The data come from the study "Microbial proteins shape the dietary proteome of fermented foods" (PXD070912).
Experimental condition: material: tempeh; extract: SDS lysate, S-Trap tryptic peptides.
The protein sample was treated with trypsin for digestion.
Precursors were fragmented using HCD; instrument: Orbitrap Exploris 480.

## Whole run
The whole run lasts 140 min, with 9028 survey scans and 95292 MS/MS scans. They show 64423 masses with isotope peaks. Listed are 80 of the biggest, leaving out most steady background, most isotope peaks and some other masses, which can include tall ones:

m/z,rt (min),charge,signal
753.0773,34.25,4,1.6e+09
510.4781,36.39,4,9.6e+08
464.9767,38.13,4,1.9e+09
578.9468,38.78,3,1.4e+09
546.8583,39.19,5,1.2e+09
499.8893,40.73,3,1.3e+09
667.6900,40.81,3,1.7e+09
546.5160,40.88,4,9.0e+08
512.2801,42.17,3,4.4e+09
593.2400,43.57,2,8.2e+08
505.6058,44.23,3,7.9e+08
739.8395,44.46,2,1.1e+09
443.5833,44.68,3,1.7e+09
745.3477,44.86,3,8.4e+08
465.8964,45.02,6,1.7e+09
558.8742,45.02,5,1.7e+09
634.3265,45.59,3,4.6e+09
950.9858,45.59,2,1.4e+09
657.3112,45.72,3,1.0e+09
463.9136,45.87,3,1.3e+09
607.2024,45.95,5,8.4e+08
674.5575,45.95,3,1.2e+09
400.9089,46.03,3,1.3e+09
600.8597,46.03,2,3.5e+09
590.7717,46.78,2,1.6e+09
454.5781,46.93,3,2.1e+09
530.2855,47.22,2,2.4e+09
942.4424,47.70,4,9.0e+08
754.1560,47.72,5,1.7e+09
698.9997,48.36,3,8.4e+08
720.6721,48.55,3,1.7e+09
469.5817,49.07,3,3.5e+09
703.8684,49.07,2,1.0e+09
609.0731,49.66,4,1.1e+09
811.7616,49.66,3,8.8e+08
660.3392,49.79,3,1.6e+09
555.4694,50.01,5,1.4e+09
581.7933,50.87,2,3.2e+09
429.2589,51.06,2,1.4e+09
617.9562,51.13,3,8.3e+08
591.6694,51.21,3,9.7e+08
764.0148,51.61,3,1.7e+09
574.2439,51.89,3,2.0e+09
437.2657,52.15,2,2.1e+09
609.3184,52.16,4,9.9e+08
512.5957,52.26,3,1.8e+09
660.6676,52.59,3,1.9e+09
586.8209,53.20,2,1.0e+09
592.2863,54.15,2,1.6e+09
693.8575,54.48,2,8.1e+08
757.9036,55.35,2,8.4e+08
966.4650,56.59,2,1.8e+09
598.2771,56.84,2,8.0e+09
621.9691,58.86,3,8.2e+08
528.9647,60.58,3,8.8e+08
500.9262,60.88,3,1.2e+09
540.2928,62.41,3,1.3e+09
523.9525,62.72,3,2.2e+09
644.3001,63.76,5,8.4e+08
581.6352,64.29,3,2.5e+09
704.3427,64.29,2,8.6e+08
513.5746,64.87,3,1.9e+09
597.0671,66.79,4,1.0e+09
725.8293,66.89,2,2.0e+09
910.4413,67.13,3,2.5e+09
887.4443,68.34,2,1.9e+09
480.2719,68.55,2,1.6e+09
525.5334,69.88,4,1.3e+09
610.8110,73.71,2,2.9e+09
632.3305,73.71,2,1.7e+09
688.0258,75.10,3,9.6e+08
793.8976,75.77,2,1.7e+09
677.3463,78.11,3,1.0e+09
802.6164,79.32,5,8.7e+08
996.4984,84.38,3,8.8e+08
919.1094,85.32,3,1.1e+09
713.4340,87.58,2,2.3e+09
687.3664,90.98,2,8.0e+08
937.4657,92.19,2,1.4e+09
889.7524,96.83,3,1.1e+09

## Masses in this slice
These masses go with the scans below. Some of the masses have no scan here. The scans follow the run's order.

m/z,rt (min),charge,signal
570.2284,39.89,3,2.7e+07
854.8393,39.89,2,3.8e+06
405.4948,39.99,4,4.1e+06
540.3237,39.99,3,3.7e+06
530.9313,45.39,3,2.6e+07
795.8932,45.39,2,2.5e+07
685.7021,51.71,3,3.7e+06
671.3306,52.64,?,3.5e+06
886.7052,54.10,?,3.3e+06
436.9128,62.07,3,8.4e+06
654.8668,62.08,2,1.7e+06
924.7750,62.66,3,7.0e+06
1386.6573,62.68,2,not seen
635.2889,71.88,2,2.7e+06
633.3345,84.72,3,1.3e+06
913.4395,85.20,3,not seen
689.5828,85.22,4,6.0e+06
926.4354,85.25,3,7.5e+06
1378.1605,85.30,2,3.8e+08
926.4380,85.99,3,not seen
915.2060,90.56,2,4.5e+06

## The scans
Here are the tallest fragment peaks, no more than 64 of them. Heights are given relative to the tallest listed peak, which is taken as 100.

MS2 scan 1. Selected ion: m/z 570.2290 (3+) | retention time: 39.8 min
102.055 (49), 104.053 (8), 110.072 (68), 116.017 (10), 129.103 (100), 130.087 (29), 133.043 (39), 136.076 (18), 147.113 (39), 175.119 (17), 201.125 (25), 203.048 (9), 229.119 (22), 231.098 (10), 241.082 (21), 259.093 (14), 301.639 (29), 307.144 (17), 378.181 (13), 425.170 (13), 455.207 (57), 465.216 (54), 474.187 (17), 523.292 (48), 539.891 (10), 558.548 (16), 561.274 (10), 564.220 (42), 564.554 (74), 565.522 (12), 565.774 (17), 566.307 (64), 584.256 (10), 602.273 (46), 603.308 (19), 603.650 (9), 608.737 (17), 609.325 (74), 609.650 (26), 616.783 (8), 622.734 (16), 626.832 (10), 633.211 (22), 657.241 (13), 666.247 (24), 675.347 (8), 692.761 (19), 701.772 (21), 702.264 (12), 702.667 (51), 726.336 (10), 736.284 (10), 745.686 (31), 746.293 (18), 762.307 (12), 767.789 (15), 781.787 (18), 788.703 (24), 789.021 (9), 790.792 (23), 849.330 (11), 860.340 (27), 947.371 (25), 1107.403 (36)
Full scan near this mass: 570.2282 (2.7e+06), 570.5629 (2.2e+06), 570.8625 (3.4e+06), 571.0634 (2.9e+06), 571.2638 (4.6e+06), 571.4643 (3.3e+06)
Assignment: C(pyrocam)SDMRLNSC(cam)HSAC(cam)K, probability 0.70
Fragment matches:
102.055 49 unassigned
104.053 8 immonium M
110.072 68 immonium H
116.017 10 a1
129.103 100 y1-H2O
130.087 29 y1-NH3
133.043 39 immonium C(cam)
136.076 18 unassigned
147.113 39 y1
175.119 17 unassigned
201.125 25 unassigned
203.048 9 a2
229.119 22 unassigned
231.098 10 unassigned
241.082 21 unassigned
259.093 14 unassigned
301.639 29 y5++
307.144 17 y2
378.181 13 y3
425.170 13 y7++
455.207 57 y11+++
465.216 54 y4
474.187 17 b8++
523.292 48 unassigned
539.891 10 unassigned
558.548 16 unassigned
561.274 10 unassigned
564.220 42 parent-H2O+++
564.554 74 parent-NH3+++
565.522 12 unassigned
565.774 17 unassigned
566.307 64 unassigned
584.256 10 y5-H2O
602.273 46 y5
603.308 19 unassigned
603.650 9 unassigned
608.737 17 unassigned
609.325 74 unassigned
609.650 26 unassigned
616.783 8 y10++
622.734 16 b10++
626.832 10 unassigned
633.211 22 b5
657.241 13 b11-H2O++
666.247 24 b11++
675.347 8 unassigned
692.761 19 b12-H2O++
701.772 21 b12++
702.264 12 unassigned
702.667 51 unassigned
726.336 10 unassigned
736.284 10 unassigned
745.686 31 unassigned
746.293 18 b6
762.307 12 y6
767.789 15 unassigned
781.787 18 b13++
788.703 24 unassigned
789.021 9 unassigned
790.792 23 unassigned
849.330 11 y7
860.340 27 b7
947.371 25 b8
1107.403 36 b9

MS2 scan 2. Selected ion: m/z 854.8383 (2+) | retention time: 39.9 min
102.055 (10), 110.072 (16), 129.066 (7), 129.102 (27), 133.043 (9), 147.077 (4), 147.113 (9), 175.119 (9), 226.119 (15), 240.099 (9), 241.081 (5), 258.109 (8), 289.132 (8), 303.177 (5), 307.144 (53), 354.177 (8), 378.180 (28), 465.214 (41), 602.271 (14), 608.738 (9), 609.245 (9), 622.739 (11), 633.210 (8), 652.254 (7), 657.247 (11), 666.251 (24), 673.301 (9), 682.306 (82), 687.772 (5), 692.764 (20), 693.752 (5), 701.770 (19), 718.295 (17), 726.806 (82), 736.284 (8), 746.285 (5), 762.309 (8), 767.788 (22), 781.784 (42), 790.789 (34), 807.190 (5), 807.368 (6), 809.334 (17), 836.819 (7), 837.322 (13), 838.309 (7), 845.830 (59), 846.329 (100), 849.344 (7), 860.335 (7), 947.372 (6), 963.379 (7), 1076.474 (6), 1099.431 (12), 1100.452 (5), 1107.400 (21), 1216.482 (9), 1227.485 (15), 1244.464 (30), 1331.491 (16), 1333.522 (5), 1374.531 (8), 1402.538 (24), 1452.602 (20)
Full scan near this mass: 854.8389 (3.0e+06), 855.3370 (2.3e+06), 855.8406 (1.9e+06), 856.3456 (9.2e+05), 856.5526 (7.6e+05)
Assignment: C(pyrocam)SDMRLNSC(cam)HSAC(cam)K, probability 0.70
Fragment matches:
102.055 10 unassigned
110.072 16 immonium H
129.066 7 unassigned
129.102 27 y1-H2O
133.043 9 immonium C(cam)
147.077 4 unassigned
147.113 9 y1
175.119 9 unassigned
226.119 15 unassigned
240.099 9 unassigned
241.081 5 unassigned
258.109 8 unassigned
289.132 8 y2-H2O
303.177 5 unassigned
307.144 53 y2
354.177 8 unassigned
378.180 28 y3
465.214 41 y4
602.271 14 y5
608.738 9 unassigned
609.245 9 unassigned
622.739 11 b10++
633.210 8 b5
652.254 7 unassigned
657.247 11 b11-H2O++
666.251 24 b11++
673.301 9 y11-H2O++
682.306 82 y11++
687.772 5 unassigned
692.764 20 b12-H2O++
693.752 5 unassigned
701.770 19 b12++
718.295 17 unassigned
726.806 82 unassigned
736.284 8 unassigned
746.285 5 unassigned
762.309 8 y6
767.788 22 unassigned
781.784 42 b13++
790.789 34 unassigned
807.190 5 unassigned
807.368 6 unassigned
809.334 17 unassigned
836.819 7 unassigned
837.322 13 unassigned
838.309 7 unassigned
845.830 59 parent-H2O++
846.329 100 parent-NH3++
849.344 7 y7
860.335 7 b7
947.372 6 b8
963.379 7 y8
1076.474 6 y9
1099.431 12 unassigned
1100.452 5 unassigned
1107.400 21 b9
1216.482 9 unassigned
1227.485 15 unassigned
1244.464 30 b10
1331.491 16 b11
1333.522 5 unassigned
1374.531 8 a12
1402.538 24 b12
1452.602 20 unassigned

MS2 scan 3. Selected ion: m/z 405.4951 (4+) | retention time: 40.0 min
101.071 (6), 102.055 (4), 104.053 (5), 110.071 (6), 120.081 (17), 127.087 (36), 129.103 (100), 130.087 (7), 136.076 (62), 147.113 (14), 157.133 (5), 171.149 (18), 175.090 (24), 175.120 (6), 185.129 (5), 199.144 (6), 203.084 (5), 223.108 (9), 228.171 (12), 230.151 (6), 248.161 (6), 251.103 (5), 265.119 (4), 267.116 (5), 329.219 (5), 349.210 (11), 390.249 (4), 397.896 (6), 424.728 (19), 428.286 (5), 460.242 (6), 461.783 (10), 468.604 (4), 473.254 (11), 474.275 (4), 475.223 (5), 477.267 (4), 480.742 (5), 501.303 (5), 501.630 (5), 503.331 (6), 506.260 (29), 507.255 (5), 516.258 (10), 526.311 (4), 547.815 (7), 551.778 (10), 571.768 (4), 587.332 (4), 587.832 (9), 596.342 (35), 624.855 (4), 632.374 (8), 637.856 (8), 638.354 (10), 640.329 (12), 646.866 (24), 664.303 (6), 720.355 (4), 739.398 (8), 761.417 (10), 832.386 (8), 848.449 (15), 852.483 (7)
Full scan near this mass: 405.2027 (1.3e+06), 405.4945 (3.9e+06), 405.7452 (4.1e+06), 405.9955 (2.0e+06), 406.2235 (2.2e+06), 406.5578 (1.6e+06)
Assignment: VVKTPGGKLVYQTTK, probability 0.99
Fragment matches:
101.071 6 immonium Q
102.055 4 unassigned
104.053 5 unassigned
110.071 6 unassigned
120.081 17 unassigned
127.087 36 unassigned
129.103 100 y1-H2O
130.087 7 y1-NH3
136.076 62 immonium Y
147.113 14 y1
157.133 5 unassigned
171.149 18 a2
175.090 24 unassigned
175.120 6 unassigned
185.129 5 unassigned
199.144 6 b2
203.084 5 unassigned
223.108 9 unassigned
228.171 12 unassigned
230.151 6 y2-H2O
248.161 6 y2
251.103 5 unassigned
265.119 4 unassigned
267.116 5 unassigned
329.219 5 VKT internal
349.210 11 y3
390.249 4 unassigned
397.896 6 y11+++
424.728 19 unassigned
428.286 5 b4
460.242 6 y4-NH3
461.783 10 unassigned
468.604 4 unassigned
473.254 11 unassigned
474.275 4 y13+++
475.223 5 unassigned
477.267 4 y4
480.742 5 unassigned
501.303 5 unassigned
501.630 5 unassigned
503.331 6 unassigned
506.260 29 unassigned
507.255 5 unassigned
516.258 10 unassigned
526.311 4 unassigned
547.815 7 y10++
551.778 10 unassigned
571.768 4 unassigned
587.332 4 y11-H2O++
587.832 9 y11-NH3++
596.342 35 y11++
624.855 4 unassigned
632.374 8 unassigned
637.856 8 y12-H2O++
638.354 10 y12-NH3++
640.329 12 y5
646.866 24 y12++
664.303 6 unassigned
720.355 4 unassigned
739.398 8 y6
761.417 10 unassigned
832.386 8 unassigned
848.449 15 unassigned
852.483 7 y7

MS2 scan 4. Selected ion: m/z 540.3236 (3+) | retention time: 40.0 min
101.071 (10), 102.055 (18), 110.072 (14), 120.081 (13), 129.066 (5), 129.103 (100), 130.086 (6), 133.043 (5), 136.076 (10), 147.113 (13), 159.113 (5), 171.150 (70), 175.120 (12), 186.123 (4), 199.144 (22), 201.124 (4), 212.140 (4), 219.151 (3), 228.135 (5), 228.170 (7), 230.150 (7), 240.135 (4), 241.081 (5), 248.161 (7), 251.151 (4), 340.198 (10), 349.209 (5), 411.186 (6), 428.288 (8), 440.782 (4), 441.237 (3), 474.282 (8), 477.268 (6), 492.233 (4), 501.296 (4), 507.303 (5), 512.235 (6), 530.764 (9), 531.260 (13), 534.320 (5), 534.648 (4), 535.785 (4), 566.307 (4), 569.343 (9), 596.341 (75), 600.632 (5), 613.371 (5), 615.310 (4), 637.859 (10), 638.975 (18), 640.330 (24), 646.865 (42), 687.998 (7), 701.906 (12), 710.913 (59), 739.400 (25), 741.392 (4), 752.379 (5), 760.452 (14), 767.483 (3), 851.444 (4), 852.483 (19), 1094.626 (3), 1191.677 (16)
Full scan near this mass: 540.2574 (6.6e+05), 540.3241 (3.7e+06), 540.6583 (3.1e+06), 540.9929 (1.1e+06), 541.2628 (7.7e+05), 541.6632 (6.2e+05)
The same neutral mass as scan 3, at another charge and at about the same time. The peaks in common include that scan's y3, y4, y5, y6, y7, y11++, y12++ and y13+++.
Assignment: VVKTPGGKLVYQTTK, probability 0.99
Fragment matches:
101.071 10 immonium Q
102.055 18 unassigned
110.072 14 unassigned
120.081 13 unassigned
129.066 5 unassigned
129.103 100 y1-H2O
130.086 6 y1-NH3
133.043 5 unassigned
136.076 10 immonium Y
147.113 13 y1
159.113 5 unassigned
171.150 70 a2
175.120 12 unassigned
186.123 4 GK internal
199.144 22 b2
201.124 4 unassigned
212.140 4 unassigned
219.151 3 unassigned
228.135 5 unassigned
228.170 7 VK internal
230.150 7 y2-H2O
240.135 4 unassigned
241.081 5 unassigned
248.161 7 y2
251.151 4 unassigned
340.198 10 PGGK internal
349.209 5 y3
411.186 6 unassigned
428.288 8 b4
440.782 4 b9++
441.237 3 unassigned
474.282 8 y13+++
477.268 6 y4
492.233 4 unassigned
501.296 4 unassigned
507.303 5 y14+++
512.235 6 unassigned
530.764 9 unassigned
531.260 13 unassigned
534.320 5 parent-H2O+++
534.648 4 parent-NH3+++
535.785 4 unassigned
566.307 4 unassigned
569.343 9 unassigned
596.341 75 y11++
600.632 5 unassigned
613.371 5 unassigned
615.310 4 unassigned
637.859 10 y12-H2O++
638.975 18 unassigned
640.330 24 y5
646.865 42 y12++
687.998 7 unassigned
701.906 12 y13-H2O++
710.913 59 y13++
739.400 25 y6
741.392 4 unassigned
752.379 5 unassigned
760.452 14 y14++
767.483 3 b8
851.444 4 unassigned
852.483 19 y7
1094.626 3 y10
1191.677 16 y11

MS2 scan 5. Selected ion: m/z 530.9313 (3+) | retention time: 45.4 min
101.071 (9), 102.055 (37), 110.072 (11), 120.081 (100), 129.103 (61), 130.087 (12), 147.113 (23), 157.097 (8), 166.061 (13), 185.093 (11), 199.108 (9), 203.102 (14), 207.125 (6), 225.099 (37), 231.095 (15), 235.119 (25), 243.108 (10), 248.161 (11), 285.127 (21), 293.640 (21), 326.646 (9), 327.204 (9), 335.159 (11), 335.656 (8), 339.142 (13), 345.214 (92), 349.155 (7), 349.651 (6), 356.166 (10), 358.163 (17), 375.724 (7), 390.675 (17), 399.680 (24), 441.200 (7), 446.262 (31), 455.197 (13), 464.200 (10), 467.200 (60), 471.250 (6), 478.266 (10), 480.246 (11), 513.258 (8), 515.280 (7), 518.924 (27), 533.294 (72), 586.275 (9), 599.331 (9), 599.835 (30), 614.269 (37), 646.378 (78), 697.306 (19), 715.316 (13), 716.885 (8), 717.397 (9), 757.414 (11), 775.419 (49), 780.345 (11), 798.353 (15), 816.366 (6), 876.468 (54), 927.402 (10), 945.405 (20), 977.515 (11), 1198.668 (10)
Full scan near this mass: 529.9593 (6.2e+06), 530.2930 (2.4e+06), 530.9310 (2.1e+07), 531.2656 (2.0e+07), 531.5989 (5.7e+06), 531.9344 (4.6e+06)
Assignment: SHNQFTTELSTPTK, probability 0.99
Fragment matches:
101.071 9 immonium Q
102.055 37 immonium E
110.072 11 immonium H
120.081 100 immonium F
129.103 61 y1-H2O
130.087 12 y1-NH3
147.113 23 y1
157.097 8 unassigned
166.061 13 unassigned
185.093 11 TT-H2O internal
199.108 9 TP internal
203.102 14 TT internal
207.125 6 unassigned
225.099 37 b2
231.095 15 unassigned
235.119 25 unassigned
243.108 10 NQ internal
248.161 11 y2
285.127 21 unassigned
293.640 21 unassigned
326.646 9 unassigned
327.204 9 y3-H2O
335.159 11 unassigned
335.656 8 unassigned
339.142 13 b3
345.214 92 y3
349.155 7 b6-H2O++
349.651 6 b6-NH3++
356.166 10 unassigned
358.163 17 b6++
375.724 7 unassigned
390.675 17 unassigned
399.680 24 b7-H2O++
441.200 7 unassigned
446.262 31 y4
455.197 13 unassigned
464.200 10 b8-H2O++
467.200 60 b4
471.250 6 unassigned
478.266 10 unassigned
480.246 11 unassigned
513.258 8 unassigned
515.280 7 y5-H2O
518.924 27 unassigned
533.294 72 y5
586.275 9 a5
599.331 9 unassigned
599.835 30 unassigned
614.269 37 b5
646.378 78 y6
697.306 19 b6-H2O
715.316 13 b6
716.885 8 unassigned
717.397 9 unassigned
757.414 11 y7-H2O
775.419 49 y7
780.345 11 unassigned
798.353 15 b7-H2O
816.366 6 b7
876.468 54 y8
927.402 10 b8-H2O
945.405 20 b8
977.515 11 y9
1198.668 10 unassigned

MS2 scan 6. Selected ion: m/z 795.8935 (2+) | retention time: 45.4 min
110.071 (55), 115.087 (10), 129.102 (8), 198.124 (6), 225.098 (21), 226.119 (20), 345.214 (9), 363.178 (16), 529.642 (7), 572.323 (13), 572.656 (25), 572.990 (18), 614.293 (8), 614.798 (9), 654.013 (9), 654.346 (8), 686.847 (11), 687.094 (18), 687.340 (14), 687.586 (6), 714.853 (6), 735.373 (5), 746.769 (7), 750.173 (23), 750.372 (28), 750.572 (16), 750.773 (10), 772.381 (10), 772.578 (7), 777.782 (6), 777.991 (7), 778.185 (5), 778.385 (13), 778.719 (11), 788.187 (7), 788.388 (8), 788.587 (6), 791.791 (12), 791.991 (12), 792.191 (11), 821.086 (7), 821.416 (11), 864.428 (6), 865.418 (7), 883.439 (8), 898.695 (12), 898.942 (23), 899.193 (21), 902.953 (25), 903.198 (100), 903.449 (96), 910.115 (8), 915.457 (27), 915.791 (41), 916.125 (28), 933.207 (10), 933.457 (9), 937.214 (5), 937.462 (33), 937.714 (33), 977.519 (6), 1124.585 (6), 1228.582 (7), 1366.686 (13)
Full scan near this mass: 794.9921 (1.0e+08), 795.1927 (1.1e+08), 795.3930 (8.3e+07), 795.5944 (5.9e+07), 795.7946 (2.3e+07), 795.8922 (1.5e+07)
Same neutral mass as scan 5, at another charge and at about the same time. Shared peaks include scan 5's b2, y3 and y9.
Assignment: SHNQFTTELSTPTK, probability 0.90
Fragment matches:
110.071 55 immonium H
115.087 10 unassigned
129.102 8 y1-H2O
198.124 6 unassigned
225.098 21 b2
226.119 20 unassigned
345.214 9 y3
363.178 16 unassigned
529.642 7 unassigned
572.323 13 unassigned
572.656 25 unassigned
572.990 18 unassigned
614.293 8 unassigned
614.798 9 unassigned
654.013 9 unassigned
654.346 8 unassigned
686.847 11 unassigned
687.094 18 unassigned
687.340 14 unassigned
687.586 6 unassigned
714.853 6 unassigned
735.373 5 unassigned
746.769 7 unassigned
750.173 23 unassigned
750.372 28 unassigned
750.572 16 unassigned
750.773 10 unassigned
772.381 10 unassigned
772.578 7 unassigned
777.782 6 unassigned
777.991 7 unassigned
778.185 5 unassigned
778.385 13 unassigned
778.719 11 unassigned
788.187 7 unassigned
788.388 8 unassigned
788.587 6 unassigned
791.791 12 unassigned
791.991 12 unassigned
792.191 11 unassigned
821.086 7 unassigned
821.416 11 unassigned
864.428 6 unassigned
865.418 7 unassigned
883.439 8 unassigned
898.695 12 unassigned
898.942 23 unassigned
899.193 21 unassigned
902.953 25 unassigned
903.198 100 unassigned
903.449 96 unassigned
910.115 8 unassigned
915.457 27 unassigned
915.791 41 unassigned
916.125 28 unassigned
933.207 10 unassigned
933.457 9 unassigned
937.214 5 unassigned
937.462 33 unassigned
937.714 33 unassigned
977.519 6 y9
1124.585 6 y10
1228.582 7 unassigned
1366.686 13 y12

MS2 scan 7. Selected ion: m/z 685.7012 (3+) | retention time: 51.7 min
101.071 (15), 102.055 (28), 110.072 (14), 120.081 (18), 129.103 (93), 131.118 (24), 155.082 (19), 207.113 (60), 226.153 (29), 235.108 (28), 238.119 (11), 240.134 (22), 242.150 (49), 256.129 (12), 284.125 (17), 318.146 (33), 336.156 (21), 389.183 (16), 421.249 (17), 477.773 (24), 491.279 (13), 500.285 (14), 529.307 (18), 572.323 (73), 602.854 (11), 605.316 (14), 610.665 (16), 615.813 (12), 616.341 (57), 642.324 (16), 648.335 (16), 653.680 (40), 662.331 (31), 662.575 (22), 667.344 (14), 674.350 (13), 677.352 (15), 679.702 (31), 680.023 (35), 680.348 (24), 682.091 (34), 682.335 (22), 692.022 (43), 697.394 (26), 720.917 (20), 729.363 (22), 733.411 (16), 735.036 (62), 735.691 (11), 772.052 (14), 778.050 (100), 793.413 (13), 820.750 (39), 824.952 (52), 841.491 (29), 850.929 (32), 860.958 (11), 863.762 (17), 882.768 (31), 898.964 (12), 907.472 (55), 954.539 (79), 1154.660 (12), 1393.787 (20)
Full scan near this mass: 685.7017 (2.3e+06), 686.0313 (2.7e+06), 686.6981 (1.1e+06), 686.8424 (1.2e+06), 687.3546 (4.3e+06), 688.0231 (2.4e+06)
Assignment: SFTAPSAPAATVPQSAQAPKK, probability 0.90
Fragment matches:
101.071 15 immonium Q
102.055 28 unassigned
110.072 14 unassigned
120.081 18 immonium F
129.103 93 y1-H2O
131.118 24 unassigned
155.082 19 unassigned
207.113 60 a2
226.153 29 unassigned
235.108 28 b2
238.119 11 APS-H2O internal
240.134 22 APA internal
242.150 49 unassigned
256.129 12 APS internal
284.125 17 unassigned
318.146 33 b3-H2O
336.156 21 b3
389.183 16 b4-H2O
421.249 17 unassigned
477.773 24 y9++
491.279 13 unassigned
500.285 14 unassigned
529.307 18 unassigned
572.323 73 unassigned
602.854 11 unassigned
605.316 14 unassigned
610.665 16 unassigned
615.813 12 unassigned
616.341 57 unassigned
642.324 16 unassigned
648.335 16 unassigned
653.680 40 unassigned
662.331 31 unassigned
662.575 22 unassigned
667.344 14 unassigned
674.350 13 unassigned
677.352 15 unassigned
679.702 31 parent-H2O+++
680.023 35 parent-NH3+++
680.348 24 unassigned
682.091 34 unassigned
682.335 22 unassigned
692.022 43 unassigned
697.394 26 y14++
720.917 20 unassigned
729.363 22 unassigned
733.411 16 unassigned
735.036 62 unassigned
735.691 11 unassigned
772.052 14 unassigned
778.050 100 unassigned
793.413 13 unassigned
820.750 39 unassigned
824.952 52 y17++
841.491 29 unassigned
850.929 32 unassigned
860.958 11 unassigned
863.762 17 unassigned
882.768 31 unassigned
898.964 12 unassigned
907.472 55 unassigned
954.539 79 y9
1154.660 12 y11
1393.787 20 y14

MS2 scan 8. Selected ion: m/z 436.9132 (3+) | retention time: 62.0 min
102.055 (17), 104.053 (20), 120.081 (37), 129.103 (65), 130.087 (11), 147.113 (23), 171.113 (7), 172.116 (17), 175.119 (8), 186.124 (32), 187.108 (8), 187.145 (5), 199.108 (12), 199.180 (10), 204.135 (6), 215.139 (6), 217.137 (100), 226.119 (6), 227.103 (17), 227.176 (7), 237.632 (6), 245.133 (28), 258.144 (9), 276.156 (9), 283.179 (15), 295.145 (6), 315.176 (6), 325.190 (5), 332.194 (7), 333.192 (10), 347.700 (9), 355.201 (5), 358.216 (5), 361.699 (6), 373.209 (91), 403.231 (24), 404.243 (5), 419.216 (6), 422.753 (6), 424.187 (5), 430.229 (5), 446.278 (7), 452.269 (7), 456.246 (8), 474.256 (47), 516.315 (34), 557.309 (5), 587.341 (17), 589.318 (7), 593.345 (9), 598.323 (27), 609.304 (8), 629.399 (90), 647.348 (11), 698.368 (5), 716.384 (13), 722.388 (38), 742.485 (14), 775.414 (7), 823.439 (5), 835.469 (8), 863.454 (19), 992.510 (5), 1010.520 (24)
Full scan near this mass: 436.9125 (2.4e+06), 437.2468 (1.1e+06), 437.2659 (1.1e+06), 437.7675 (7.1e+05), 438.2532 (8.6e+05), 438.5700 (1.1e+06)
Assignment: LGKFFEITPEK, probability 0.99
Fragment matches:
102.055 17 immonium E
104.053 20 unassigned
120.081 37 immonium F
129.103 65 y1-H2O
130.087 11 y1-NH3
147.113 23 y1
171.113 7 b2
172.116 17 unassigned
175.119 8 unassigned
186.124 32 GK internal
187.108 8 y3++
187.145 5 IT-CO internal
199.108 12 TP internal
199.180 10 unassigned
204.135 6 unassigned
215.139 6 IT internal
217.137 100 unassigned
226.119 6 unassigned
227.103 17 PE internal
227.176 7 unassigned
237.632 6 y4++
245.133 28 unassigned
258.144 9 y2-H2O
276.156 9 y2
283.179 15 unassigned
295.145 6 FF internal
315.176 6 unassigned
325.190 5 unassigned
332.194 7 unassigned
333.192 10 GKF internal
347.700 9 unassigned
355.201 5 y3-H2O
358.216 5 unassigned
361.699 6 b6++
373.209 91 y3
403.231 24 unassigned
404.243 5 unassigned
419.216 6 unassigned
422.753 6 unassigned
424.187 5 FFE internal
430.229 5 unassigned
446.278 7 b4
452.269 7 unassigned
456.246 8 y4-H2O
474.256 47 y4
516.315 34 unassigned
557.309 5 unassigned
587.341 17 y5
589.318 7 y10-H2O++
593.345 9 b5
598.323 27 y10++
609.304 8 unassigned
629.399 90 unassigned
647.348 11 unassigned
698.368 5 y6-H2O
716.384 13 y6
722.388 38 b6
742.485 14 unassigned
775.414 7 unassigned
823.439 5 unassigned
835.469 8 b7
863.454 19 y7
992.510 5 y8-H2O
1010.520 24 y8

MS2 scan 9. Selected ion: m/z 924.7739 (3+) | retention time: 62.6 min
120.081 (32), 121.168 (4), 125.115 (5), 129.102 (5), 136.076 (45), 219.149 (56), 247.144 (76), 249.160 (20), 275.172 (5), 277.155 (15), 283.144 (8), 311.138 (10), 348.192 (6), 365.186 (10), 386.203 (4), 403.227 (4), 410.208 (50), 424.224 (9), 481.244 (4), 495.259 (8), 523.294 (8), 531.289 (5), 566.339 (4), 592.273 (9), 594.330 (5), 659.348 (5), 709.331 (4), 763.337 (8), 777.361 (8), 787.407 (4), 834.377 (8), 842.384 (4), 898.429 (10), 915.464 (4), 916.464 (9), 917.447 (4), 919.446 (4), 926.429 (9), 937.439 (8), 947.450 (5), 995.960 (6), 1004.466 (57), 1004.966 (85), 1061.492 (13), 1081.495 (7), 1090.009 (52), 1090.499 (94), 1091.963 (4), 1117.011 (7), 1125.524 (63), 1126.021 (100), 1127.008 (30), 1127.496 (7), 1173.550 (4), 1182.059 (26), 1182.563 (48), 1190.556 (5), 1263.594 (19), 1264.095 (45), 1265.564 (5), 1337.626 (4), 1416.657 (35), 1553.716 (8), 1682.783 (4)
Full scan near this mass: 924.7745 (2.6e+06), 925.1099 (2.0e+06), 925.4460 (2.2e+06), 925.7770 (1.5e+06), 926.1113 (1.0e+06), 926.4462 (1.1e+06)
Assignment: VFYLAGNPDIEYPETM(ox)Q(deam)QQQQQK, probability 0.85; else VFYLAGNPDIEYPETM(ox)QQ(deam)QQQQK, probability 0.05
Same sequence; the site is what is uncertain.
Fragment matches (best match):
120.081 32 immonium F
121.168 4 unassigned
125.115 5 unassigned
129.102 5 y1-H2O
136.076 45 immonium Y
219.149 56 a2
247.144 76 b2
249.160 20 YL-CO internal
275.172 5 y2
277.155 15 YL internal
283.144 8 unassigned
311.138 10 unassigned
348.192 6 YLA internal
365.186 10 unassigned
386.203 4 y3-NH3
403.227 4 y3
410.208 50 b3
424.224 9 FYL internal
481.244 4 unassigned
495.259 8 unassigned
523.294 8 b4
531.289 5 y4
566.339 4 a5
592.273 9 unassigned
594.330 5 b5
659.348 5 y5
709.331 4 unassigned
763.337 8 unassigned
777.361 8 y12++
787.407 4 y6
834.377 8 unassigned
842.384 4 unassigned
898.429 10 y14++
915.464 4 unassigned
916.464 9 y7
917.447 4 unassigned
919.446 4 unassigned
926.429 9 unassigned
937.439 8 unassigned
947.450 5 unassigned
995.960 6 y16-NH3++
1004.466 57 y16++
1004.966 85 y16++ isotope
1061.492 13 y17++
1081.495 7 y18-NH3++
1090.009 52 y18++
1090.499 94 unassigned
1091.963 4 unassigned
1117.011 7 y19-NH3++
1125.524 63 y19++
1126.021 100 y19++ isotope
1127.008 30 unassigned
1127.496 7 unassigned
1173.550 4 y20-NH3++
1182.059 26 y20++
1182.563 48 y20++ isotope
1190.556 5 unassigned
1263.594 19 y21++
1264.095 45 y21++ isotope
1265.564 5 unassigned
1337.626 4 unassigned
1416.657 35 unassigned
1553.716 8 y12
1682.783 4 unassigned

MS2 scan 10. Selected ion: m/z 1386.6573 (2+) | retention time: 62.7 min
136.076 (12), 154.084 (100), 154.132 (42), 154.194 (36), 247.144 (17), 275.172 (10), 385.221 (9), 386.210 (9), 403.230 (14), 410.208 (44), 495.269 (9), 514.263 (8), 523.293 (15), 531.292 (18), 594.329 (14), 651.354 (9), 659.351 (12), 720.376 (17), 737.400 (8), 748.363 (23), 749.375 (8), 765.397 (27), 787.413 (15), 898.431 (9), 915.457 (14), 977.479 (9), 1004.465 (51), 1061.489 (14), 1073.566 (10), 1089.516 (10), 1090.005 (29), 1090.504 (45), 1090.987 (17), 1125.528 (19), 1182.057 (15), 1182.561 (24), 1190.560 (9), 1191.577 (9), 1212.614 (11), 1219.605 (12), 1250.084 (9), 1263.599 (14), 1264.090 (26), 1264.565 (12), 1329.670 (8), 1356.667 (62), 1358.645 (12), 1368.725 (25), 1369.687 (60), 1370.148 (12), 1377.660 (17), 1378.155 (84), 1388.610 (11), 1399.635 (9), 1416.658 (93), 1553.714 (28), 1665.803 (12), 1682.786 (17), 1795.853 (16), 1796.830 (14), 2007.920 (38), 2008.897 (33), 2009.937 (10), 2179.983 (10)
The same neutral mass as scan 9, at another charge and at about the same time. Shared peaks include scan 9's y12, y14++, y16++, y17++, y18++, y19++, y20++ and y21++.
Assignment: VFYLAGNPDIEYPETM(ox)Q(deam)QQQQQK, probability 0.55
Fragment matches:
136.076 12 immonium Y
154.084 100 unassigned
154.132 42 unassigned
154.194 36 unassigned
247.144 17 b2
275.172 10 y2
385.221 9 y3-H2O
386.210 9 y3-NH3
403.230 14 y3
410.208 44 b3
495.269 9 unassigned
514.263 8 y4-NH3
523.293 15 b4
531.292 18 y4
594.329 14 b5
651.354 9 b6
659.351 12 y5
720.376 17 unassigned
737.400 8 a7
748.363 23 b7-NH3
749.375 8 unassigned
765.397 27 b7
787.413 15 y6
898.431 9 y14++
915.457 14 unassigned
977.479 9 b9
1004.465 51 y16++
1061.489 14 y17++
1073.566 10 unassigned
1089.516 10 unassigned
1090.005 29 y18++
1090.504 45 y18++ isotope
1090.987 17 unassigned
1125.528 19 y19++
1182.057 15 y20++
1182.561 24 y20++ isotope
1190.560 9 unassigned
1191.577 9 unassigned
1212.614 11 unassigned
1219.605 12 b11
1250.084 9 unassigned
1263.599 14 y21++
1264.090 26 y21++ isotope
1264.565 12 unassigned
1329.670 8 unassigned
1356.667 62 unassigned
1358.645 12 unassigned
1368.725 25 unassigned
1369.687 60 unassigned
1370.148 12 unassigned
1377.660 17 parent-H2O++
1378.155 84 parent-NH3++
1388.610 11 unassigned
1399.635 9 unassigned
1416.658 93 unassigned
1553.714 28 y12
1665.803 12 unassigned
1682.786 17 unassigned
1795.853 16 y14
1796.830 14 unassigned
2007.920 38 y16
2008.897 33 unassigned
2009.937 10 unassigned
2179.983 10 unassigned

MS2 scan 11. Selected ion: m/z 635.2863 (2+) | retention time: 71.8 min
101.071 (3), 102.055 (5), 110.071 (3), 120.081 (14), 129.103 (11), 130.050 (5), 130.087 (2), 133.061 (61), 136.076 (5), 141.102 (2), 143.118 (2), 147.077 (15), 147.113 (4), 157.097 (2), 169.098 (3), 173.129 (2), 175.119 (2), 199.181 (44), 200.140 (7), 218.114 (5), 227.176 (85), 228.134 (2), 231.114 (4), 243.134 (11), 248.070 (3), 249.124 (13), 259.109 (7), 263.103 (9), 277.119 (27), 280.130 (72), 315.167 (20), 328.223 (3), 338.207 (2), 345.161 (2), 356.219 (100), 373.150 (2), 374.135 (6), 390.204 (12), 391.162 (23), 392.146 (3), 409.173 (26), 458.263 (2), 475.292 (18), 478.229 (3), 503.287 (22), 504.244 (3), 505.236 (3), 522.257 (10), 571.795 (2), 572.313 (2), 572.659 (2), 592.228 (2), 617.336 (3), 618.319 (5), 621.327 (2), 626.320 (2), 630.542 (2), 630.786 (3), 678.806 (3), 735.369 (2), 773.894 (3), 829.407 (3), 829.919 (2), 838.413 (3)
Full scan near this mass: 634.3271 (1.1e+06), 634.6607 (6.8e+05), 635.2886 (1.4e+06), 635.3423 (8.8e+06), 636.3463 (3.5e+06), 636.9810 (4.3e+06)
Assignment: SC(cam)IC(cam)ALSYPAQ, probability 0.70
Fragment matches:
101.071 3 immonium Q
102.055 5 unassigned
110.071 3 unassigned
120.081 14 unassigned
129.103 11 unassigned
130.050 5 y1-NH3
130.087 2 unassigned
133.061 61 unassigned
136.076 5 immonium Y
141.102 2 unassigned
143.118 2 unassigned
147.077 15 y1
147.113 4 unassigned
157.097 2 unassigned
169.098 3 unassigned
173.129 2 unassigned
175.119 2 unassigned
199.181 44 unassigned
200.140 7 unassigned
218.114 5 y2
227.176 85 unassigned
228.134 2 unassigned
231.114 4 unassigned
243.134 11 unassigned
248.070 3 b2
249.124 13 unassigned
259.109 7 unassigned
263.103 9 unassigned
277.119 27 unassigned
280.130 72 unassigned
315.167 20 y3
328.223 3 unassigned
338.207 2 unassigned
345.161 2 unassigned
356.219 100 unassigned
373.150 2 unassigned
374.135 6 unassigned
390.204 12 unassigned
391.162 23 unassigned
392.146 3 unassigned
409.173 26 unassigned
458.263 2 unassigned
475.292 18 unassigned
478.229 3 y4
503.287 22 unassigned
504.244 3 unassigned
505.236 3 unassigned
522.257 10 unassigned
571.795 2 unassigned
572.313 2 unassigned
572.659 2 unassigned
592.228 2 b5
617.336 3 unassigned
618.319 5 unassigned
621.327 2 unassigned
626.320 2 unassigned
630.542 2 unassigned
630.786 3 unassigned
678.806 3 unassigned
735.369 2 unassigned
773.894 3 unassigned
829.407 3 unassigned
829.919 2 unassigned
838.413 3 unassigned

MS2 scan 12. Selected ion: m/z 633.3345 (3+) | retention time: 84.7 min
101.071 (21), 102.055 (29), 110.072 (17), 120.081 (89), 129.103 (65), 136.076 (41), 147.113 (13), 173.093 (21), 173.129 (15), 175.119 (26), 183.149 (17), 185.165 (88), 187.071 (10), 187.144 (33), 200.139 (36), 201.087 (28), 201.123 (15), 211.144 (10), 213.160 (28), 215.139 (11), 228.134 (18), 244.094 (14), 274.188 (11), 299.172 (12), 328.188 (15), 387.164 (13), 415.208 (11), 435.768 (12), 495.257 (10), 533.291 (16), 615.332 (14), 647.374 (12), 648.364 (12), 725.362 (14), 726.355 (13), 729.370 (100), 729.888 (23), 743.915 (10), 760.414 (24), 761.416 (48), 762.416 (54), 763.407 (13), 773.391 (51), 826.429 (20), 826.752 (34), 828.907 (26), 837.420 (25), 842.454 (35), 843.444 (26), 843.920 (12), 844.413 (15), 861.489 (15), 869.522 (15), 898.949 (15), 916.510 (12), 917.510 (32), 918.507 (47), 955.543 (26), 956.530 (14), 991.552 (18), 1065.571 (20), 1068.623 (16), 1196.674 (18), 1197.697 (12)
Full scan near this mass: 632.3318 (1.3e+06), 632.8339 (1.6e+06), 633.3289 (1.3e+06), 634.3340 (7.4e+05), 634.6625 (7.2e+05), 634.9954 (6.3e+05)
Assignment: unknown

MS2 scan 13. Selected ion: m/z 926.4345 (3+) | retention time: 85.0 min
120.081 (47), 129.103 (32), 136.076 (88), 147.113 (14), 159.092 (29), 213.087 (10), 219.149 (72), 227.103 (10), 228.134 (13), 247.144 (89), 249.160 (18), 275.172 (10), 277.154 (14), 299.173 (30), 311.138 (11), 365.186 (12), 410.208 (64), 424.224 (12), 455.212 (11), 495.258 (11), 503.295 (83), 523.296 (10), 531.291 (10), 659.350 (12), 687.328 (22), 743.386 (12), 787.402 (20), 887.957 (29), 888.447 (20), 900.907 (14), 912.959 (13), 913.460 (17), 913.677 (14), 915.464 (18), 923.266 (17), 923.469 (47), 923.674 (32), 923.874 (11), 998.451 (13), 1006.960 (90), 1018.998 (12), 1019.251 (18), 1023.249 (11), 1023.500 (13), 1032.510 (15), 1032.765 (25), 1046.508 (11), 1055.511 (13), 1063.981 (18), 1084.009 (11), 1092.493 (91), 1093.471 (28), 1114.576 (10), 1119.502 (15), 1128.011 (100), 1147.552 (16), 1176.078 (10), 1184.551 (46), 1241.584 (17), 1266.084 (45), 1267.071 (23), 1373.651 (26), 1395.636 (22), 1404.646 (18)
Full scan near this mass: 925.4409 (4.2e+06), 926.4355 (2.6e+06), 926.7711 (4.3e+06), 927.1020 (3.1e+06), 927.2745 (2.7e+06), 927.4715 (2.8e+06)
Compared with scan 9, this peptide measures about 4.98 Da heavier. Shared peaks include that scan's b2, b3, b4, y2, y4, y5 and y6. Shifted by that mass, divided by the ion's charge: that scan's y14++ to 900.907, y16++ to 1006.960, y17++ to 1063.981, y18++ to 1092.493, y19++ to 1128.011.
Assignment: VFYLAGNPDIEYPETMQQQQQQK + a sodium ion in place of a proton (+21.982 Da) (site open), probability 0.90
Fragment matches:
120.081 47 immonium F
129.103 32 y1-H2O
136.076 88 immonium Y
147.113 14 y1
159.092 29 unassigned
213.087 10 PD internal
219.149 72 a2
227.103 10 PE internal
228.134 13 unassigned
247.144 89 b2
249.160 18 YL-CO internal
275.172 10 y2
277.154 14 YL internal
299.173 30 unassigned
311.138 11 FY internal
365.186 12 unassigned
410.208 64 b3
424.224 12 FYL internal
455.212 11 unassigned
495.258 11 FYLA internal
503.295 83 unassigned
523.296 10 b4
531.291 10 y4
659.350 12 y5
687.328 22 y11++
743.386 12 unassigned
787.402 20 y6
887.957 29 unassigned
888.447 20 unassigned
900.907 14 y14++
912.959 13 unassigned
913.460 17 unassigned
913.677 14 unassigned
915.464 18 y7
923.266 17 unassigned
923.469 47 unassigned
923.674 32 unassigned
923.874 11 unassigned
998.451 13 y16-NH3++
1006.960 90 y16++
1018.998 12 unassigned
1019.251 18 unassigned
1023.249 11 unassigned
1023.500 13 unassigned
1032.510 15 unassigned
1032.765 25 unassigned
1046.508 11 y8
1055.511 13 unassigned
1063.981 18 y17++
1084.009 11 unassigned
1092.493 91 y18++
1093.471 28 unassigned
1114.576 10 unassigned
1119.502 15 y19-NH3++
1128.011 100 y19++
1147.552 16 y9
1176.078 10 unassigned
1184.551 46 y20++
1241.584 17 b11
1266.084 45 y21++
1267.071 23 unassigned
1373.651 26 y11
1395.636 22 unassigned
1404.646 18 b12

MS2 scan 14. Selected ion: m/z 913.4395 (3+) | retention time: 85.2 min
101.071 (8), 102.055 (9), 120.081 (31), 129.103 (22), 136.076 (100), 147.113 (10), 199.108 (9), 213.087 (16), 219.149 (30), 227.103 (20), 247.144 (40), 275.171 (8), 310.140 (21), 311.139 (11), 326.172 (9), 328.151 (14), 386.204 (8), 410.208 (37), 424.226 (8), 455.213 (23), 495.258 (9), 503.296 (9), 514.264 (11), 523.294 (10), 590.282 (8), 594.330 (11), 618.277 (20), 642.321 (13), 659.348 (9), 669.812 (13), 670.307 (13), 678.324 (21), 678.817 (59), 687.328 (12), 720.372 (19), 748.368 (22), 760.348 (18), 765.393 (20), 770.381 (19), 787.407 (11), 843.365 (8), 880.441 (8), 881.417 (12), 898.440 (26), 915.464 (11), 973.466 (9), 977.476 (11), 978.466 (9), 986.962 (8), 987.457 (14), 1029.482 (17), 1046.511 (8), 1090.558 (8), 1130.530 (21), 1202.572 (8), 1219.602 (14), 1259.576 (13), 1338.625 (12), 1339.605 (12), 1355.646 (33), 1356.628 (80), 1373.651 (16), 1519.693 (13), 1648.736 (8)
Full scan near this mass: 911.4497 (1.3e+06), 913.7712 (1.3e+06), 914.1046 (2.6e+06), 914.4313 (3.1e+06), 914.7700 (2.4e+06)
Assignment: unassigned

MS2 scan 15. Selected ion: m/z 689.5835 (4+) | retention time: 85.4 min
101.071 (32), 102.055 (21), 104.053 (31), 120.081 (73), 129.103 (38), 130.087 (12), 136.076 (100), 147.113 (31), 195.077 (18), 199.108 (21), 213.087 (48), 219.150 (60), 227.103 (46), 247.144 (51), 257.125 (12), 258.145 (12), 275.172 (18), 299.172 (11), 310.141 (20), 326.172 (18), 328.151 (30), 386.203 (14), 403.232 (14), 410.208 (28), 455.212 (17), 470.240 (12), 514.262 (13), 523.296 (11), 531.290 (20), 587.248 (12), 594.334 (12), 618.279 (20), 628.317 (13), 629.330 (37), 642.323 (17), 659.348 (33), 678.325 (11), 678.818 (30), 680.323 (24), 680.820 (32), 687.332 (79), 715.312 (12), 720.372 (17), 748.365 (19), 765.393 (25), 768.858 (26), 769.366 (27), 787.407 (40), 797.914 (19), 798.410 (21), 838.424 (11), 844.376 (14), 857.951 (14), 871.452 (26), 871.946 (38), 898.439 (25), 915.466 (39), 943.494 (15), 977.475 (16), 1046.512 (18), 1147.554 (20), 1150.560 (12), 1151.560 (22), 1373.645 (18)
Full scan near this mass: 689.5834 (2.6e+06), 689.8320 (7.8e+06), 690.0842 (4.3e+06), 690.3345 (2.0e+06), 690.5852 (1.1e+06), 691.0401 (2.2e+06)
Against scan 13, this peptide measures about 21.98 Da lighter. Recurring here: that scan's y4, y5, y6, y7, y8, y9, y11 and y11++.
Assignment: VFYLAGNPDIEYPETMQQQQQQK, probability 0.99
Fragment matches:
101.071 32 immonium Q
102.055 21 immonium E
104.053 31 immonium M
120.081 73 immonium F
129.103 38 y1-H2O
130.087 12 y1-NH3
136.076 100 immonium Y
147.113 31 y1
195.077 18 unassigned
199.108 21 PE-CO internal
213.087 48 PD internal
219.150 60 a2
227.103 46 PE internal
247.144 51 b2
257.125 12 QQ internal
258.145 12 y2-NH3
275.172 18 y2
299.172 11 unassigned
310.141 20 PET-H2O internal
326.172 18 PDI internal
328.151 30 PET internal
386.203 14 y3-NH3
403.232 14 y3
410.208 28 b3
455.212 17 PDIE internal
470.240 12 unassigned
514.262 13 y4-NH3
523.296 11 b4
531.290 20 y4
587.248 12 PETMQ internal
594.334 12 b5
618.279 20 PDIEY internal
628.317 13 unassigned
629.330 37 unassigned
642.323 17 y5-NH3
659.348 33 y5
678.325 11 y11-H2O++
678.818 30 y11-NH3++
680.323 24 unassigned
680.820 32 unassigned
687.332 79 y11++
715.312 12 PETMQQ internal
720.372 17 unassigned
748.365 19 b7-NH3
765.393 25 b7
768.858 26 y12++
769.366 27 y12++ isotope
787.407 40 y6
797.914 19 unassigned
798.410 21 unassigned
838.424 11 unassigned
844.376 14 unassigned
857.951 14 unassigned
871.452 26 unassigned
871.946 38 unassigned
898.439 25 y7-NH3
915.466 39 y7
943.494 15 unassigned
977.475 16 b9
1046.512 18 y8
1147.554 20 y9
1150.560 12 unassigned
1151.560 22 unassigned
1373.645 18 y11

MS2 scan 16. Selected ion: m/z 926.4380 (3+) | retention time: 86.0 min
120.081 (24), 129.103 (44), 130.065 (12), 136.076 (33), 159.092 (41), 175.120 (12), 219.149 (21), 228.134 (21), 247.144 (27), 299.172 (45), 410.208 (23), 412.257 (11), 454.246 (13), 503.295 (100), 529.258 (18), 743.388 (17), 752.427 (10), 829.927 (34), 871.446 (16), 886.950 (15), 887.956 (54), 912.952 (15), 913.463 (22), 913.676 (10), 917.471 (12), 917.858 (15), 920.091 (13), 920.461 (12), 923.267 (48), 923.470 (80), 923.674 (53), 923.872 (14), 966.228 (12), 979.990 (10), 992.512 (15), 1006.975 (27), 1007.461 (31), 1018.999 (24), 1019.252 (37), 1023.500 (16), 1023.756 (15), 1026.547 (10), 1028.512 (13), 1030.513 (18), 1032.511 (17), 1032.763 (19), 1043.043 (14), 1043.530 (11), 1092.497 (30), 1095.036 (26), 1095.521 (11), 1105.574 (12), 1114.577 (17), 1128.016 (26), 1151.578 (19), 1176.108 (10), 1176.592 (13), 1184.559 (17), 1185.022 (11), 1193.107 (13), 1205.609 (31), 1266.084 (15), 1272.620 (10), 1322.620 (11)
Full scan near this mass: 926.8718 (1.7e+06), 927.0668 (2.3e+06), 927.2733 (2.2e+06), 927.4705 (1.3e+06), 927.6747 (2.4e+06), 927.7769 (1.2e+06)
Assignment: none found

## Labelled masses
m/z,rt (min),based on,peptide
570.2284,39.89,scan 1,C(pyrocam)SDMRLNSC(cam)HSAC(cam)K (uncertain)
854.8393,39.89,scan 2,C(pyrocam)SDMRLNSC(cam)HSAC(cam)K (uncertain)
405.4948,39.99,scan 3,VVKTPGGKLVYQTTK
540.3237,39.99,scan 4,VVKTPGGKLVYQTTK
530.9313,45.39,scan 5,SHNQFTTELSTPTK
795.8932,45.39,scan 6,SHNQFTTELSTPTK
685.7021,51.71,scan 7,SFTAPSAPAATVPQSAQAPKK
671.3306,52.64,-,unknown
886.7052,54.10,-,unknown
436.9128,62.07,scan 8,LGKFFEITPEK
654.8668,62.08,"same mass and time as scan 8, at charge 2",LGKFFEITPEK
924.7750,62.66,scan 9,VFYLAGNPDIEYPETM(ox)Q(deam)QQQQQK (site uncertain)
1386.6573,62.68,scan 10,VFYLAGNPDIEYPETM(ox)Q(deam)QQQQQK (uncertain)
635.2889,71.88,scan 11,SC(cam)IC(cam)ALSYPAQ (uncertain)
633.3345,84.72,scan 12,unknown
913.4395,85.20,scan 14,unknown
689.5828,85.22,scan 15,VFYLAGNPDIEYPETMQQQQQQK
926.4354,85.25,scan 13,"VFYLAGNPDIEYPETMQQQQQQK and a sodium ion in place of a proton (+21.982 Da), position not fixed by the fragments"
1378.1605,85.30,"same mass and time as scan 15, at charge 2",VFYLAGNPDIEYPETMQQQQQQK
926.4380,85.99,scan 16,unknown
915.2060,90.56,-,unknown